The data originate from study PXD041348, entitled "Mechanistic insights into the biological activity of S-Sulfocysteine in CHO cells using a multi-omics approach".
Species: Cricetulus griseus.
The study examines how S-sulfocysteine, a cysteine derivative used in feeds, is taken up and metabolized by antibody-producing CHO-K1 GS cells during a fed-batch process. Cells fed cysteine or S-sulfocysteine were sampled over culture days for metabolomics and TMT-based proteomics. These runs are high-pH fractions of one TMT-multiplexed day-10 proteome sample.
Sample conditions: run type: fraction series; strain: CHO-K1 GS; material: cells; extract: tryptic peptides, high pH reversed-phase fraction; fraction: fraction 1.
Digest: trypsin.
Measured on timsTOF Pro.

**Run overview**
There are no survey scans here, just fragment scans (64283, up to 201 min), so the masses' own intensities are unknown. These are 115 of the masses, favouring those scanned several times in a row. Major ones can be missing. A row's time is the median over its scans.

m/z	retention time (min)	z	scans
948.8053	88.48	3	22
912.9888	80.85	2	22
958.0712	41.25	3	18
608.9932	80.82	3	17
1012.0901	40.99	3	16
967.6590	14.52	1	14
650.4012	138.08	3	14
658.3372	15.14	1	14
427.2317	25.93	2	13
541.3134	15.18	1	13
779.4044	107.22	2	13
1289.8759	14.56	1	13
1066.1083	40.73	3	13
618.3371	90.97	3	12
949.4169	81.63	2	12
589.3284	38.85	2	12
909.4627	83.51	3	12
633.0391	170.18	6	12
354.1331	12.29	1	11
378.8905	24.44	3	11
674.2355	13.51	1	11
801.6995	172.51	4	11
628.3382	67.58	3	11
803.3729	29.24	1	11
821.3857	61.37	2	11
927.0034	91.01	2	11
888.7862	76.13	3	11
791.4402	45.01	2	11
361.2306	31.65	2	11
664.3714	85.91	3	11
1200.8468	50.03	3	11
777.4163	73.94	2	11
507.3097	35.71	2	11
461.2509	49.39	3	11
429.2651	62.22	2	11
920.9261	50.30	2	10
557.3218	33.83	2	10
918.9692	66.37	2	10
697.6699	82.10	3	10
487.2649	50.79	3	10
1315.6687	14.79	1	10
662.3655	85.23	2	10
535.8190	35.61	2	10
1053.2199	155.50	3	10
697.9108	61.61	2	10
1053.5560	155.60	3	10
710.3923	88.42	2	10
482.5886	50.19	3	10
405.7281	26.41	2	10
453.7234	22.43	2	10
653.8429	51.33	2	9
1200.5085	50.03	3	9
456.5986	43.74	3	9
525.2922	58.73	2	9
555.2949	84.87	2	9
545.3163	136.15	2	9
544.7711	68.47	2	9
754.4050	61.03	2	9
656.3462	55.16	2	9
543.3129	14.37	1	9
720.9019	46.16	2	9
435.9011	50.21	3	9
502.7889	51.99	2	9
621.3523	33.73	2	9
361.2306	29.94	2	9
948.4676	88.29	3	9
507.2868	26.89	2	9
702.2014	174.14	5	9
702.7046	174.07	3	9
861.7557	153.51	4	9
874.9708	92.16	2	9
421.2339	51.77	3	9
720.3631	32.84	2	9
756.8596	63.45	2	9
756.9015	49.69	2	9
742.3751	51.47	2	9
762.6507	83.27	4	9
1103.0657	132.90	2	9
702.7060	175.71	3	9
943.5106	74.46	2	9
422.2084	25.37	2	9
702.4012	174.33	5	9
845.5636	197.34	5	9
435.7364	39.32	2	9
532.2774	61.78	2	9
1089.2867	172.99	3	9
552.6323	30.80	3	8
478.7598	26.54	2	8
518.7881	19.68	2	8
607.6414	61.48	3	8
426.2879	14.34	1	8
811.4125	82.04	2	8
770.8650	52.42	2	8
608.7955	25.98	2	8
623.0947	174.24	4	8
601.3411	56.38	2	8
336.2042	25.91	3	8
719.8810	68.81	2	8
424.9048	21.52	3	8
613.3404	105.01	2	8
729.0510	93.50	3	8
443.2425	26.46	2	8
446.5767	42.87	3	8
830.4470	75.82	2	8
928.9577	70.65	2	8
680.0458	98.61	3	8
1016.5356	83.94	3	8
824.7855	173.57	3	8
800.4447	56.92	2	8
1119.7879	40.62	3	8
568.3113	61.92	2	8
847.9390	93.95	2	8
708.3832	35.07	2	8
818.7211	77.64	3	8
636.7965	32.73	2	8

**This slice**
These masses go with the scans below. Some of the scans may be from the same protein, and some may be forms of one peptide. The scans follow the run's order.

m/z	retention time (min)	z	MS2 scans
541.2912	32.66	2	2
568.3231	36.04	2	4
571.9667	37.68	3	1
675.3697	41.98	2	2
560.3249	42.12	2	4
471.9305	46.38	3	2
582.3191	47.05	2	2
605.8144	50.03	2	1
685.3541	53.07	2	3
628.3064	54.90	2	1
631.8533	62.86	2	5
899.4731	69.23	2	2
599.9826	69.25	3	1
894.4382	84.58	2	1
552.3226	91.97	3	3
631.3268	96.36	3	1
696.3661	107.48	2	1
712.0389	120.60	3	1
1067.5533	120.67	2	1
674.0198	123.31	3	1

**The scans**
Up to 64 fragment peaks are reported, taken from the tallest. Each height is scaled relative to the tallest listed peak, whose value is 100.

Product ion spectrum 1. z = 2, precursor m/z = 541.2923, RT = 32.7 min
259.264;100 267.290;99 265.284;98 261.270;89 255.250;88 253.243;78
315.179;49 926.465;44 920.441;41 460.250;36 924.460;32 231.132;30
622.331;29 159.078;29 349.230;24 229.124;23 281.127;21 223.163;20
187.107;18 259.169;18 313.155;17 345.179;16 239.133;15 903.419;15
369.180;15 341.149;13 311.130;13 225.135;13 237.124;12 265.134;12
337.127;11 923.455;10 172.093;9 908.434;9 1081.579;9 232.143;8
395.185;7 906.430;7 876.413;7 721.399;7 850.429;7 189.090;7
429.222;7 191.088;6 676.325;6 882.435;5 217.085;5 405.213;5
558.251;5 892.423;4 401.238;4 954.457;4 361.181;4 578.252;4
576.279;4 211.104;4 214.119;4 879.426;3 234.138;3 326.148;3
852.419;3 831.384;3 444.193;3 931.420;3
Sequence: [TMTpro]-TTDVEGR, probability 90%
Fragment assignments: 232.143 is y2 +GR, 361.181 is y3 +E, 460.250 is y4 +V, 676.325 is y6 +TD, 622.331 is b3 +[TMTpro]-TTD, 721.399 is b4 +V, 558.251 is y5-NH3, 1081.579 is precursor

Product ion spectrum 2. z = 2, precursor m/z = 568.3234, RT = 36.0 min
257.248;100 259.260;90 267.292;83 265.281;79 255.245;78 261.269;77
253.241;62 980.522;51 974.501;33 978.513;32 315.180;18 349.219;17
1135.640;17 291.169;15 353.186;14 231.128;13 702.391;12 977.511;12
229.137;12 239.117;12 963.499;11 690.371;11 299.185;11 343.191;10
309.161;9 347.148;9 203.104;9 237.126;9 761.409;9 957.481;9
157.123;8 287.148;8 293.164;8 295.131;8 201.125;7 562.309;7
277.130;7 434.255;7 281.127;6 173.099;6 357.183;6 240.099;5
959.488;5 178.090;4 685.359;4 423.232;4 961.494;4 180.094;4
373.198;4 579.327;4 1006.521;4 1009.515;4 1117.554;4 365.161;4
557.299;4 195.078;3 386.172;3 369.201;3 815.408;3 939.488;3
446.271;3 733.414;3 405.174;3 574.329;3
Sequence: [TMTpro]-EQQALSR, probability 90%
Fragment assignments: 446.271 is y4, 574.329 is y5 +Q, 702.391 is y6 +Q, 434.255 is b1 +[TMTpro]-E, 562.309 is b2 +Q, 690.371 is b3 +Q, 761.409 is b4 +A, 557.299 is y5-NH3, 685.359 is y6-NH3, 733.414 is a4, 1135.640 is precursor

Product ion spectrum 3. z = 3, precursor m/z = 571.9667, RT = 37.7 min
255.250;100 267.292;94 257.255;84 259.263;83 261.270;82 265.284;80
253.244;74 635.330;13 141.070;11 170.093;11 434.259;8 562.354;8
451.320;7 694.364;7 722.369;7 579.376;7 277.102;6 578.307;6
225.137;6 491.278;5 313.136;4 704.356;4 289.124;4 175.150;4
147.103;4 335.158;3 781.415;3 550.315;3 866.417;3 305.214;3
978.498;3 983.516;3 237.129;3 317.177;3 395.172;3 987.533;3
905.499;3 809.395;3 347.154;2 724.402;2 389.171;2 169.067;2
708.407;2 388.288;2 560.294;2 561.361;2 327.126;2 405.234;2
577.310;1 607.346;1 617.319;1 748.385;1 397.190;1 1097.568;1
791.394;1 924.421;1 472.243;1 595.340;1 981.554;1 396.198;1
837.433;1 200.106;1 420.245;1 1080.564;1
Sequence: unknown

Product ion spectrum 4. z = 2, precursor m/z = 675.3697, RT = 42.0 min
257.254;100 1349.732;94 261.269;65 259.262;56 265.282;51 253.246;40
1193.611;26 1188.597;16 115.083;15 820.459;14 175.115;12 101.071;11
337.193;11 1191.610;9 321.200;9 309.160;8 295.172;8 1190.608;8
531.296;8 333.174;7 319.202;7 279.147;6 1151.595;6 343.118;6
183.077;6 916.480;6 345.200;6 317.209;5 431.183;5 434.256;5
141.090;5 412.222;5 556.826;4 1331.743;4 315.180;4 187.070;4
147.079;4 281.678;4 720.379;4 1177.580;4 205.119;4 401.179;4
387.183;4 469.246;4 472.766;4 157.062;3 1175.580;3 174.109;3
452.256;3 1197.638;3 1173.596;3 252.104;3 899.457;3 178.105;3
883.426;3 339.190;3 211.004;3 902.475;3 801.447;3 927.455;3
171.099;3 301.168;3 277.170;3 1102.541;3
Sequence: [TMTpro]-EQASVTASPR, probability 40% / something else, probability 60%
Fragment assignments: 531.296 is y5, 916.480 is y9, 434.256 is b1 +[TMTpro]-E, 720.379 is b4 +QAS, 899.457 is y9-NH3, 801.447 is b5-H2O, 902.475 is b6-H2O, 1349.732 is precursor, 101.071 is imm. Q

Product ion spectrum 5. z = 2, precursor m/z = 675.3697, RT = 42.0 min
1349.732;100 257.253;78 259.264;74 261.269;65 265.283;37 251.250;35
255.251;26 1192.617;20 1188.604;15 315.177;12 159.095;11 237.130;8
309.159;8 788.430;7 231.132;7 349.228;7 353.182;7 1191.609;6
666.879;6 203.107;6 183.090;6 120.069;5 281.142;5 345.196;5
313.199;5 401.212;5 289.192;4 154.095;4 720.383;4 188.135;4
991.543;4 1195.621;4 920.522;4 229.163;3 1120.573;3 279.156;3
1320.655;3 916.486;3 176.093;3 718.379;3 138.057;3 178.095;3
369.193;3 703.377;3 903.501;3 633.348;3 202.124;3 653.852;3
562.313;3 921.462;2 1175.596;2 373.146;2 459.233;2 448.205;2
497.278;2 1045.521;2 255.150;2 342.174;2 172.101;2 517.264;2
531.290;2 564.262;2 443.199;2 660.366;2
Sequence: [TMTpro]-EQASVTASPR, probability 75% / something else, probability 25%
Fragment assignments: 531.290 is y5, 788.430 is y8 +ASV, 916.486 is y9 +Q, 562.313 is b2 +[TMTpro]-EQ, 633.348 is b3 +A, 720.383 is b4 +S, 991.543 is b7 +VTA, 255.150 is y2-NH3, 342.174 is y3-NH3, 1349.732 is precursor

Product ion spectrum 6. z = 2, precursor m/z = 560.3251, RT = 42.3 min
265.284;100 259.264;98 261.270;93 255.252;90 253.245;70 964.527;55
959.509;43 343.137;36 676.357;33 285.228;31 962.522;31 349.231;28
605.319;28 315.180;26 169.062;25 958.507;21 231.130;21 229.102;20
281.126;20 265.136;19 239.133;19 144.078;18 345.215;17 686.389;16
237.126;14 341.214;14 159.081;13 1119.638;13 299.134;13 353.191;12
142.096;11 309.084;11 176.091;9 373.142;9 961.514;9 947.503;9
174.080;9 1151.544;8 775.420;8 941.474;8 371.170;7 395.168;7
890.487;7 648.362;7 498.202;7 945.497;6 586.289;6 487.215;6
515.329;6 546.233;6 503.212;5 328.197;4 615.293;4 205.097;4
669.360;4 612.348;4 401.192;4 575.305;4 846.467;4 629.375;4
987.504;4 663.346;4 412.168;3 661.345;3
Sequence: [TMTpro]-EGNAVAVR, probability 90%
Fragment assignments: 515.329 is y5, 629.375 is y6 +N, 686.389 is y7 +G, 605.319 is b3 +[TMTpro]-EGN, 676.357 is b4 +A, 775.420 is b5 +V, 846.467 is b6 +A, 328.197 is y3-NH3, 612.348 is y6-NH3, 669.360 is y7-NH3, 648.362 is a4, 1119.638 is precursor

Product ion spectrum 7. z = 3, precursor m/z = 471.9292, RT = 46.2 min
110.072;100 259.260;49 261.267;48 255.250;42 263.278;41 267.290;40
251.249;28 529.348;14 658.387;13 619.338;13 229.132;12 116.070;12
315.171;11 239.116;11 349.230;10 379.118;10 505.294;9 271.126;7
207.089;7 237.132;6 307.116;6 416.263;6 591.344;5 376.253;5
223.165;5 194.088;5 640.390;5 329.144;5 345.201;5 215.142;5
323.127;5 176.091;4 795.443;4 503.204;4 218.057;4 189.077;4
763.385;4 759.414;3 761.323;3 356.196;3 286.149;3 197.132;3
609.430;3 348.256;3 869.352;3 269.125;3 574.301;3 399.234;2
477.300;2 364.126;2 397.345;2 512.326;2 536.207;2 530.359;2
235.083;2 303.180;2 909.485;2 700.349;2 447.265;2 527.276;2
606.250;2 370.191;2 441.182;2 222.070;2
Sequence: [TMTpro]-AENHELLQR, probability 99%
Fragment assignments: 303.180 is y2 +QR, 416.263 is y3 +L, 529.348 is y4 +L, 658.387 is y5 +E, 795.443 is y6 +H, 909.485 is y7 +N, 376.253 is b1 +[TMTpro]-A, 505.294 is b2 +E, 619.338 is b3 +N, 286.149 is y2-NH3, 399.234 is y3-NH3, 512.326 is y4-NH3, 640.390 is y5-H2O, 370.191 is b4-NH3 2+, 348.256 is a1, 477.300 is a2, 591.344 is a3, 110.072 is imm. H

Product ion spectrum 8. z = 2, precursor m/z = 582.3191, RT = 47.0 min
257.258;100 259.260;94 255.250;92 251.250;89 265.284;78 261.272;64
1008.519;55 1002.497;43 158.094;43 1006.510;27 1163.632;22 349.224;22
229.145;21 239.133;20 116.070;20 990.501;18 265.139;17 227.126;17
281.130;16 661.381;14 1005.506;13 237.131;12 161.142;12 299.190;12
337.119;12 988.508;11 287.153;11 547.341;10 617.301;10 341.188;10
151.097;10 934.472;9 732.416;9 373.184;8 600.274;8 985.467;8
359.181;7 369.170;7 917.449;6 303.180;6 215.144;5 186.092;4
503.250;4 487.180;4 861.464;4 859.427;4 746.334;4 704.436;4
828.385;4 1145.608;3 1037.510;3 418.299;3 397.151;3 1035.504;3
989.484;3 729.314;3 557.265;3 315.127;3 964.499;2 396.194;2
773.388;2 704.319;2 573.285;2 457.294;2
Sequence: [TMTpro]-LENAEGAR, probability 65% / something else, probability 35%
Fragment assignments: 303.180 is y3 +GAR, 503.250 is y5 +AE, 617.301 is y6 +N, 746.334 is y7 +E, 418.299 is b1 +[TMTpro]-L, 547.341 is b2 +E, 661.381 is b3 +N, 732.416 is b4 +A, 861.464 is b5 +E, 158.094 is y1-NH3, 600.274 is y6-NH3, 729.314 is y7-NH3, 1163.632 is precursor

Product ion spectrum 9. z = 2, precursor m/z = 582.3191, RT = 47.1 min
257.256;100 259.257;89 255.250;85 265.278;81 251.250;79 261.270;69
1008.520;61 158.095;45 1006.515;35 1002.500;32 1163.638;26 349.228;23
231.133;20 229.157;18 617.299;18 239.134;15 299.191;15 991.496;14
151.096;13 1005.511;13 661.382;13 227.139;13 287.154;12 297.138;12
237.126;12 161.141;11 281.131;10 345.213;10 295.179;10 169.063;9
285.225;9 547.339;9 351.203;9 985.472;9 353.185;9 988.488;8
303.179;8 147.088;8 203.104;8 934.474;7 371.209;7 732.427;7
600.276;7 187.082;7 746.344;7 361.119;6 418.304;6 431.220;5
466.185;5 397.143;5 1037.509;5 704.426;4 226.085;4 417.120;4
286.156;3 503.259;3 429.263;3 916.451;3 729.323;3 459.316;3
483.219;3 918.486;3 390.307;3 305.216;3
Sequence: [TMTpro]-LENAEGAR, probability 85% / something else, probability 15%
Fragment assignments: 303.179 is y3 +GAR, 503.259 is y5 +AE, 617.299 is y6 +N, 746.344 is y7 +E, 418.304 is b1 +[TMTpro]-L, 547.339 is b2 +E, 661.382 is b3 +N, 732.427 is b4 +A, 918.486 is b6 +EG, 158.095 is y1-NH3, 286.156 is y3-NH3, 600.276 is y6-NH3, 729.323 is y7-NH3, 390.307 is a1, 704.426 is a4, 1163.638 is precursor, 305.216 is whole tag

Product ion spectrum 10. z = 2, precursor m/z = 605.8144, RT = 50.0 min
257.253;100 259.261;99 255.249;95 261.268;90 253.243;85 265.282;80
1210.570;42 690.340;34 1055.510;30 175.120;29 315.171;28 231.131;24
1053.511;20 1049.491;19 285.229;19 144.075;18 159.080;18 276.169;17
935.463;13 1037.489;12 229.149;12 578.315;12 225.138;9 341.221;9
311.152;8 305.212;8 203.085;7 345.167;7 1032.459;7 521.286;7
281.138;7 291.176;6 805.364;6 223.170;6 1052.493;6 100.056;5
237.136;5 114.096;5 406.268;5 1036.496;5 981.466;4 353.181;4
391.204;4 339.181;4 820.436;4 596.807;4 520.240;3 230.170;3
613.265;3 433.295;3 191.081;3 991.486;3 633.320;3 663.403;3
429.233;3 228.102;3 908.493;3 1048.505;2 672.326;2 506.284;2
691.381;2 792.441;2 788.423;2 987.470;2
Sequence: [TMTpro]-TDGLEDTR, probability 90%
Fragment assignments: 175.120 is y1 +R, 276.169 is y2 +T, 520.240 is y4 +ED, 633.320 is y5 +L, 690.340 is y6 +G, 805.364 is y7 +D, 406.268 is b1 +[TMTpro]-T, 521.286 is b2 +D, 578.315 is b3 +G, 691.381 is b4 +L, 820.436 is b5 +E, 935.463 is b6 +D, 1036.496 is b7 +T, 672.326 is y6-H2O, 663.403 is a4, 792.441 is a5, 596.807 is precursor-H2O 2+, 305.212 is whole tag

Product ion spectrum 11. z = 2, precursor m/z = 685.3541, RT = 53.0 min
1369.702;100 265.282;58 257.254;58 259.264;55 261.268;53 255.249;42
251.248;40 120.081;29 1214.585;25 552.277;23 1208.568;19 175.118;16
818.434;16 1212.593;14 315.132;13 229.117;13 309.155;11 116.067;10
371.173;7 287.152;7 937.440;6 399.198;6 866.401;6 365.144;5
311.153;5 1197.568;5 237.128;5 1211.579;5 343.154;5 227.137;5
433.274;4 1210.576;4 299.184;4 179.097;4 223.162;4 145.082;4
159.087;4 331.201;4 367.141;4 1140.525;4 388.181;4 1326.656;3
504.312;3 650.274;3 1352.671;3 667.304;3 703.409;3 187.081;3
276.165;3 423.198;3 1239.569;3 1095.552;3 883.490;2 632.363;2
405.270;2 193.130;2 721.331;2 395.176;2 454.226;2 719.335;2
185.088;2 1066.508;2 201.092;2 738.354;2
Sequence: [TMTpro]-QAQADFETR, probability 99%
Fragment assignments: 175.118 is y1 +R, 276.165 is y2 +T, 552.277 is y4 +FE, 667.304 is y5 +D, 738.354 is y6 +A, 866.401 is y7 +Q, 937.440 is y8 +A, 433.274 is b1 +[TMTpro]-Q, 504.312 is b2 +A, 632.363 is b3 +Q, 703.409 is b4 +A, 818.434 is b5 +D, 388.181 is y3-NH3, 650.274 is y5-NH3, 1369.702 is precursor, 120.081 is imm. F

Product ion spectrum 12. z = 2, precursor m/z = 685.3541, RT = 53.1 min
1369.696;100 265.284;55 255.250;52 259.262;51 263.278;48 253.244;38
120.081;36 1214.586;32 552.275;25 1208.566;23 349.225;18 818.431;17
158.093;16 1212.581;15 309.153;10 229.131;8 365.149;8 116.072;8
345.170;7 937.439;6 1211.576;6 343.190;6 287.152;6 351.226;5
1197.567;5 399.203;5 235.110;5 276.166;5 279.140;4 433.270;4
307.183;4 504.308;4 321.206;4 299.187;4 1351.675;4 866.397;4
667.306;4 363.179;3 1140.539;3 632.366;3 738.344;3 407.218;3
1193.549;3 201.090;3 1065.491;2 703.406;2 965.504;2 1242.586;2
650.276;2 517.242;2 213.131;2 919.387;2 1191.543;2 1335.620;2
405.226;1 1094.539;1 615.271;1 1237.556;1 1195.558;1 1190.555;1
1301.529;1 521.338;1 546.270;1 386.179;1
Same precursor as scan 11 and at about the same time. Shared peaks include scan 11's b4, b5, y2, y4, y5, y6, y7 and y8.
Sequence: [TMTpro]-QAQADFETR, probability 99%
Fragment assignments: 276.166 is y2 +TR, 552.275 is y4 +FE, 667.306 is y5 +D, 738.344 is y6 +A, 866.397 is y7 +Q, 937.439 is y8 +A, 433.270 is b1 +[TMTpro]-Q, 504.308 is b2 +A, 632.366 is b3 +Q, 703.406 is b4 +A, 818.431 is b5 +D, 965.504 is b6 +F, 1094.539 is b7 +E, 158.093 is y1-NH3, 650.276 is y5-NH3, 1369.696 is precursor, 120.081 is imm. F

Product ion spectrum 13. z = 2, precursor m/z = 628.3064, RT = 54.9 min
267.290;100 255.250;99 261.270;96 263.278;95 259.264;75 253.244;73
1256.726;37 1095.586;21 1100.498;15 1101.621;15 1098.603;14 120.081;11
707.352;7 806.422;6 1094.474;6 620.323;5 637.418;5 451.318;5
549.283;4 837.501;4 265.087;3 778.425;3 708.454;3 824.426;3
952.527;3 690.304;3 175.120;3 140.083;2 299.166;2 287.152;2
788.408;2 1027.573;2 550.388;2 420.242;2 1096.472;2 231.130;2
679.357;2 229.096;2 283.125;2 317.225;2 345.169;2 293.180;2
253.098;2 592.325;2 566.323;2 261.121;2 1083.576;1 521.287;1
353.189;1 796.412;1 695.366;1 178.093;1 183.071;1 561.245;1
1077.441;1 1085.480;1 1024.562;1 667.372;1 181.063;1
Sequence: no reliable match

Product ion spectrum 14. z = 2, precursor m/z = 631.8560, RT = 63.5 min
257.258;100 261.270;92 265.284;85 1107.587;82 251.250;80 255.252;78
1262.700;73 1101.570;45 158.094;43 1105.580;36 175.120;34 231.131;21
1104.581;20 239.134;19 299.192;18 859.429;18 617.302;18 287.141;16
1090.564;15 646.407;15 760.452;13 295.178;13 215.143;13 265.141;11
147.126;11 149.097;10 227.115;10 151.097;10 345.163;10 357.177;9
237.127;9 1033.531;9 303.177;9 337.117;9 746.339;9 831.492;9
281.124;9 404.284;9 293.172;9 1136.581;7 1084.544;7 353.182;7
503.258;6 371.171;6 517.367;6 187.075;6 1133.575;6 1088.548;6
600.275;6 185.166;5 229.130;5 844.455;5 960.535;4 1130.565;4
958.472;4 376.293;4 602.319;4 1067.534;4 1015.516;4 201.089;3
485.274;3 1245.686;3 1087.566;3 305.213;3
Against scan 9, this peptide measures about 99.07 Da heavier. Shared peaks include scan 9's y3, y5, y6 and y7. Shifted by that mass: scan 9's b1 to 517.367 (b2 here), b2 to 646.407 (b3 here), b3 to 760.452 (b4 here), b4 to 831.492 (b5 here).
Sequence: [TMTpro]-VLENAEGAR, probability 99%
Fragment assignments: 175.120 is y1 +R, 303.177 is y3 +GA, 503.258 is y5 +AE, 617.302 is y6 +N, 746.339 is y7 +E, 859.429 is y8 +L, 404.284 is b1 +[TMTpro]-V, 517.367 is b2 +L, 646.407 is b3 +E, 760.452 is b4 +N, 831.492 is b5 +A, 960.535 is b6 +E, 158.094 is y1-NH3, 229.130 is y2-NH3, 600.275 is y6-NH3, 376.293 is a1, 1262.700 is precursor, 305.213 is whole tag

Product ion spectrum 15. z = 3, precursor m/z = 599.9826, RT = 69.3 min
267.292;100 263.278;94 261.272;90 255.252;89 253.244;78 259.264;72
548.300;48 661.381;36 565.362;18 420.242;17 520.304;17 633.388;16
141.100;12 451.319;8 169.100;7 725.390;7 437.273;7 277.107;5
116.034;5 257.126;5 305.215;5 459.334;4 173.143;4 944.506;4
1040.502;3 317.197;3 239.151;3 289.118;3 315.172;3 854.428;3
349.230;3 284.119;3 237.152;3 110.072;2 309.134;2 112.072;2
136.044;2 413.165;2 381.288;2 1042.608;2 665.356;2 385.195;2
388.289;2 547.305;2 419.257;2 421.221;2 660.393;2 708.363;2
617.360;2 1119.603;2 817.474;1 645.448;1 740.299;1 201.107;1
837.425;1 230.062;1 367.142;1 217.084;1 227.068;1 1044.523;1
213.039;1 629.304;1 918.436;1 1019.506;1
Sequence: [TMTpro]-DQLPADEC[Carbamidomethyl]NK[TMTpro], probability 99%
Fragment assignments: 451.319 is y1 +K[TMTpro], 565.362 is y2 +N, 725.390 is y3 +C[Carbamidomethyl], 854.428 is y4 +E, 1040.502 is y6 +AD, 420.242 is b1 +[TMTpro]-D, 548.300 is b2 +Q, 661.381 is b3 +L, 944.506 is b6 +PAD, 708.363 is y3-NH3, 837.425 is y4-NH3, 520.304 is a2, 633.388 is a3, 413.165 is PADE internal, 305.215 is whole tag

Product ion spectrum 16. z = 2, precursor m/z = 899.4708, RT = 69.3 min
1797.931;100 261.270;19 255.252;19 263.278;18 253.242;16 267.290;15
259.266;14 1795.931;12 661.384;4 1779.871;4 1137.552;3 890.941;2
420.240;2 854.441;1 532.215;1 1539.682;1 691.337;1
The same neutral mass as scan 15, in a different charge state and at about the same time. Shared peaks include scan 15's b1, b3 and y4.
Sequence: [TMTpro]-DQLPADEC[Carbamidomethyl]NK[TMTpro], probability 90%
Fragment assignments: 854.441 is y4, 1137.552 is y7 +PAD, 420.240 is b1 +[TMTpro]-D, 661.384 is b3 +QL, 890.941 is precursor-NH3 2+, 1797.931 is precursor

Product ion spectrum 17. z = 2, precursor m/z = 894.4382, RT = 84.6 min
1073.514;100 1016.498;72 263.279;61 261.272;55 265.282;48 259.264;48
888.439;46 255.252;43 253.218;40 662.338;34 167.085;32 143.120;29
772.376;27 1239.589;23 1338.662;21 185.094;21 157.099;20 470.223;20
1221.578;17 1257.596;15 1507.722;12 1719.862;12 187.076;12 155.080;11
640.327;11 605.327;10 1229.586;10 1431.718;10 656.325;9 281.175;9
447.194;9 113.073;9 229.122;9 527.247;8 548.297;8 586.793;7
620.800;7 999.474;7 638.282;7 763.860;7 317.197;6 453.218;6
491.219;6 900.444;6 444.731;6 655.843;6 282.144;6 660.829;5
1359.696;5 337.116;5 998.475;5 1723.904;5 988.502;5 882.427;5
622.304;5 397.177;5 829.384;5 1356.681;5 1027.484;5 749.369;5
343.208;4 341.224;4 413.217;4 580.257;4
Sequence: [TMTpro]-NEGGPEQGPSVEGLN, probability 99%
Fragment assignments: 772.376 is y8, 900.444 is y9 +Q, 548.297 is b2 +[TMTpro]-NE, 605.327 is b3 +G, 662.338 is b4 +G, 888.439 is b6 +PE, 1016.498 is b7 +Q, 1073.514 is b8 +G, 1257.596 is b10 +PS, 1356.681 is b11 +V, 229.122 is y2-NH3, 882.427 is y9-H2O, 998.475 is b7-H2O, 999.474 is b7-NH3, 1239.589 is b10-H2O, 1338.662 is b11-H2O, 988.502 is a7, 470.223 is PSVEG internal

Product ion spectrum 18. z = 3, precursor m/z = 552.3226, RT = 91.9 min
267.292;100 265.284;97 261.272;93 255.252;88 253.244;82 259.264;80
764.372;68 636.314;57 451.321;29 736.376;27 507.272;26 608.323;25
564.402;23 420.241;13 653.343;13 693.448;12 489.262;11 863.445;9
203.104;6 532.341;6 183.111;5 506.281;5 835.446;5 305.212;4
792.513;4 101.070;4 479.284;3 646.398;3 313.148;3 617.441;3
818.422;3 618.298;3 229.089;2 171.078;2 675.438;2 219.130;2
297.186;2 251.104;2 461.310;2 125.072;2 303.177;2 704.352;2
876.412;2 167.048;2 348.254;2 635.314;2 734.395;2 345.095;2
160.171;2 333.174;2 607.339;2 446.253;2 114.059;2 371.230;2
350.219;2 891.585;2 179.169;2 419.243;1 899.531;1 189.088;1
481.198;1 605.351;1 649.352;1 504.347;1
Sequence: [TMTpro]-DSEQVVELK[TMTpro], probability 99%
Fragment assignments: 451.321 is y1 +K[TMTpro], 564.402 is y2 +L, 693.448 is y3 +E, 792.513 is y4 +V, 891.585 is y5 +V, 420.241 is b1 +[TMTpro]-D, 507.272 is b2 +S, 636.314 is b3 +E, 764.372 is b4 +Q, 863.445 is b5 +V, 675.438 is y3-H2O, 489.262 is b2-H2O, 618.298 is b3-H2O, 479.284 is a2, 608.323 is a3, 736.376 is a4, 835.446 is a5, 101.070 is imm. Q, 305.212 is whole tag

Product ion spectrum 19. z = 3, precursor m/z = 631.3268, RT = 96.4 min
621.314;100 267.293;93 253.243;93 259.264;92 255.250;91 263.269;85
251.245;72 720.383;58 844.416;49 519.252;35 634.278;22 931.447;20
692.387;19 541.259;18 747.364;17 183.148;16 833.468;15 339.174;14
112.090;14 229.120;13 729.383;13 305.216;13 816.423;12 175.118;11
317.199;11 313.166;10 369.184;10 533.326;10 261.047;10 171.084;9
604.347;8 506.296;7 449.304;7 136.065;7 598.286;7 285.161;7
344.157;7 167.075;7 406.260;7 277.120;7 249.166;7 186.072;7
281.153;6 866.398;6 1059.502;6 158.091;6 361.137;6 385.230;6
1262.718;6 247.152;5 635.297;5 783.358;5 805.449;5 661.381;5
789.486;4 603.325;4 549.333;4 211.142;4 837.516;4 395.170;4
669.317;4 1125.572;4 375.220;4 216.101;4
Sequence: [TMTpro]-NSDVLQSPLDSAARD, probability 99%
Fragment assignments: 519.252 is y5, 634.278 is y6 +D, 747.364 is y7 +L, 844.416 is y8 +P, 931.447 is y9 +S, 1059.502 is y10 +Q, 621.314 is b3 +[TMTpro]-NSD, 720.383 is b4 +V, 833.468 is b5 +L, 344.157 is y3-NH3, 692.387 is a4, 305.216 is whole tag

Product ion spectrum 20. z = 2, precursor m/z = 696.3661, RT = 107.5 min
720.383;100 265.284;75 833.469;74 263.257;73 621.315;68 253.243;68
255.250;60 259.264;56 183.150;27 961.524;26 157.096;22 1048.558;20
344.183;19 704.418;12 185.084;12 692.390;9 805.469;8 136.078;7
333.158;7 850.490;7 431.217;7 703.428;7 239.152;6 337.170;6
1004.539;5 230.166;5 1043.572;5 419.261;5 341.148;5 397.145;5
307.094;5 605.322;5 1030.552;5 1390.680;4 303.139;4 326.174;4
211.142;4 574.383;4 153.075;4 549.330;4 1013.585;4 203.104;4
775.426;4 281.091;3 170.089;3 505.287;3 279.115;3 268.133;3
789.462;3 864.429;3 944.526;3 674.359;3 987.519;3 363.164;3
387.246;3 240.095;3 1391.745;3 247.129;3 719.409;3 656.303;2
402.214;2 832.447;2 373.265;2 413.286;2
Compared with scan 19, this peptide measures about 500.24 Da lighter. Shared peaks include scan 19's b3, b4 and b5. Moved by the same mass: that scan's y7 to 247.129 (y2 here), y8 to 344.183 (y3 here), y9 to 431.217 (y4 here).
Sequence: [TMTpro]-NSDVLQSPLD, probability 99%
Fragment assignments: 247.129 is y2 +LD, 344.183 is y3 +P, 431.217 is y4 +S, 419.261 is b1 +[TMTpro]-N, 621.315 is b3 +SD, 720.383 is b4 +V, 833.469 is b5 +L, 961.524 is b6 +Q, 1048.558 is b7 +S, 326.174 is y3-H2O, 1030.552 is b7-H2O, 692.390 is a4, 805.469 is a5

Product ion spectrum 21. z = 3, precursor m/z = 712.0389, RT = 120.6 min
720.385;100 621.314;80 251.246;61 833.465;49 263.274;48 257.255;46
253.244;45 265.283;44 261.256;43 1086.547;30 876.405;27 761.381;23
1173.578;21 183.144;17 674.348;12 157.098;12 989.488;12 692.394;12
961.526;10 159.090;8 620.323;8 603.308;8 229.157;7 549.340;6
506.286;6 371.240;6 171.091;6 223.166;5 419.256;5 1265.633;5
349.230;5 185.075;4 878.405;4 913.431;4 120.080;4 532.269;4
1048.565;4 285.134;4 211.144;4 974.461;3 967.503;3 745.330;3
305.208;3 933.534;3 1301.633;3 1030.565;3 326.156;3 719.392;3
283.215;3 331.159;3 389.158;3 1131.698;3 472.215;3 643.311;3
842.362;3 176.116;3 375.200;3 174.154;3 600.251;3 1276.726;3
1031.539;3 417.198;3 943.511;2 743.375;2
Compared with scan 19, this peptide measures about 242.14 Da heavier. Shared peaks include that scan's b3, b4 and b5. Moved by the same mass: scan 19's y5 to 761.381 (y7 here), y6 to 876.405 (y8 here), y7 to 989.488 (y9 here), y8 to 1086.547 (y10 here), y9 to 1173.578 (y11 here).
Sequence: [TMTpro]-NSDVLQSPLDSAARDEL, probability 99%
Fragment assignments: 532.269 is y4, 603.308 is y5 +A, 674.348 is y6 +A, 761.381 is y7 +S, 876.405 is y8 +D, 989.488 is y9 +L, 1086.547 is y10 +P, 1173.578 is y11 +S, 1301.633 is y12 +Q, 419.256 is b1 +[TMTpro]-N, 506.286 is b2 +S, 621.314 is b3 +D, 720.385 is b4 +V, 833.465 is b5 +L, 961.526 is b6 +Q, 1048.565 is b7 +S, 743.375 is y7-H2O, 943.511 is b6-H2O, 1030.565 is b7-H2O, 1031.539 is b7-NH3, 692.394 is a4, 933.534 is a6, 211.144 is PL internal, 472.215 is ARDE internal

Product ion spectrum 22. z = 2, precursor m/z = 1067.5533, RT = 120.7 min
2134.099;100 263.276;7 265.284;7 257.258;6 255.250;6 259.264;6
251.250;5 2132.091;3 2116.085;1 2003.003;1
Sequence: [TMTpro]-NSDVLQSPLDSAARDEL, probability 60% / something else, probability 40%
Fragment assignments: 2003.003 is b16, 2134.099 is precursor

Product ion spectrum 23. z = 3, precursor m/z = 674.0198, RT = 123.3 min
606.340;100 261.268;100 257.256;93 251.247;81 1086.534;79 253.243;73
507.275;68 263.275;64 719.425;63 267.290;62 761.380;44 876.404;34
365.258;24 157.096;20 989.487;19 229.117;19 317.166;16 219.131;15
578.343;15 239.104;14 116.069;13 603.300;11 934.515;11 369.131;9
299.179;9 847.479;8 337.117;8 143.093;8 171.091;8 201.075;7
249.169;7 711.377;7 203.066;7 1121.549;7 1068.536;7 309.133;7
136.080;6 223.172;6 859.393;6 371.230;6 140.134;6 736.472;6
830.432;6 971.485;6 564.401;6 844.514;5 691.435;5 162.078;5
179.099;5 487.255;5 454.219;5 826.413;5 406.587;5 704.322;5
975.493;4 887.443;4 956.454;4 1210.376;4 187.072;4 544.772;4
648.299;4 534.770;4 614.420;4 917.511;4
Compared with scan 21, this peptide measures about 114.06 Da lighter. Recurring here: scan 21's y5, y7, y8, y9 and y10. Shifted by that mass: scan 21's b4 to 606.340 (b3 here), b5 to 719.425 (b4 here), b6 to 847.479 (b5 here), b7 to 934.515 (b6 here).
Sequence: [TMTpro]-SDVLQSPLDSAARDEL, probability 99%
Fragment assignments: 603.300 is y5, 761.380 is y7 +SA, 876.404 is y8 +D, 989.487 is y9 +L, 1086.534 is y10 +P, 507.275 is b2 +[TMTpro]-SD, 606.340 is b3 +V, 719.425 is b4 +L, 847.479 is b5 +Q, 934.515 is b6 +S, 971.485 is y9-H2O, 1068.536 is y10-H2O, 534.770 is y10-H2O 2+, 578.343 is a3

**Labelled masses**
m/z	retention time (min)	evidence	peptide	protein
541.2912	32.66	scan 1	[TMTpro]-TTDVEGR	Uso1
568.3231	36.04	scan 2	[TMTpro]-EQQALSR	Procollagen galactosyltransferase 1 (A0A061IMD6)
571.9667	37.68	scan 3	unknown	-
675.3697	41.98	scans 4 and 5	[TMTpro]-EQASVTASPR (uncertain)	Uso1, if the peptide is right
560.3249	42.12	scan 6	[TMTpro]-EGNAVAVR	ilk
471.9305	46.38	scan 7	[TMTpro]-AENHELLQR	Uso1
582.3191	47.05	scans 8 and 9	[TMTpro]-LENAEGAR	HSPA9
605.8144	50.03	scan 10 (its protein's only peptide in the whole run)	[TMTpro]-TDGLEDTR	Itih5 (rests on one peptide)
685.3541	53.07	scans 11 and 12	[TMTpro]-QAQADFETR	Arfgap3
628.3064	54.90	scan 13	unknown	-
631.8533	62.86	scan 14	[TMTpro]-VLENAEGAR	HSPA9
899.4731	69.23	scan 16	[TMTpro]-DQLPADEC[Carbamidomethyl]NK[TMTpro]	HSPA9
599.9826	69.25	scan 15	[TMTpro]-DQLPADEC[Carbamidomethyl]NK[TMTpro]	HSPA9
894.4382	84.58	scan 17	[TMTpro]-NEGGPEQGPSVEGLN	Arfgap3
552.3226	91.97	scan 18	[TMTpro]-DSEQVVELK[TMTpro]	Uso1
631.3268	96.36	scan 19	[TMTpro]-NSDVLQSPLDSAARD	Procollagen galactosyltransferase 1 (A0A061IMD6)
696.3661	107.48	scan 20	[TMTpro]-NSDVLQSPLD	Procollagen galactosyltransferase 1 (A0A061IMD6)
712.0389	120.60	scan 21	[TMTpro]-NSDVLQSPLDSAARDEL	Procollagen galactosyltransferase 1 (A0A061IMD6)
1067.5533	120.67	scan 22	[TMTpro]-NSDVLQSPLDSAARDEL (uncertain)	Procollagen galactosyltransferase 1 (A0A061IMD6), if the peptide is right
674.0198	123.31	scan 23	[TMTpro]-SDVLQSPLDSAARDEL	Procollagen galactosyltransferase 1 (A0A061IMD6)

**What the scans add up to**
- Scans 1, 7 and 18: 3 peptides of General vesicular transport factor p115 (Uso1, A0A9J7F096). These scans cover residues 790-798, 820-828 and 850-856 of its 966 residues. Scans 4 and 5 may belong here too.
- Scans 2, 19, 20, 21 and 23: 5 peptides of Procollagen galactosyltransferase 1 (H671_1g2646, A0A061IMD6). These scans cover residues 1073-1079 and 1083-1099 of its 1099 residues. Scan 22 may belong here too.
- Scans 9, 14, 15 and 16: 3 peptides of Stress-70 protein, mitochondrial (HSPA9, O35501). These scans cover residues 77-85 and 601-610 of its 679 residues. Scan 8 may belong here too.
- Scans 11, 12 and 17: 2 peptides of ADP-ribosylation factor GTPase-activating protein 3 (Arfgap3, G3HXT1). These scans cover residues 187-201 and 437-445 of its 517 residues.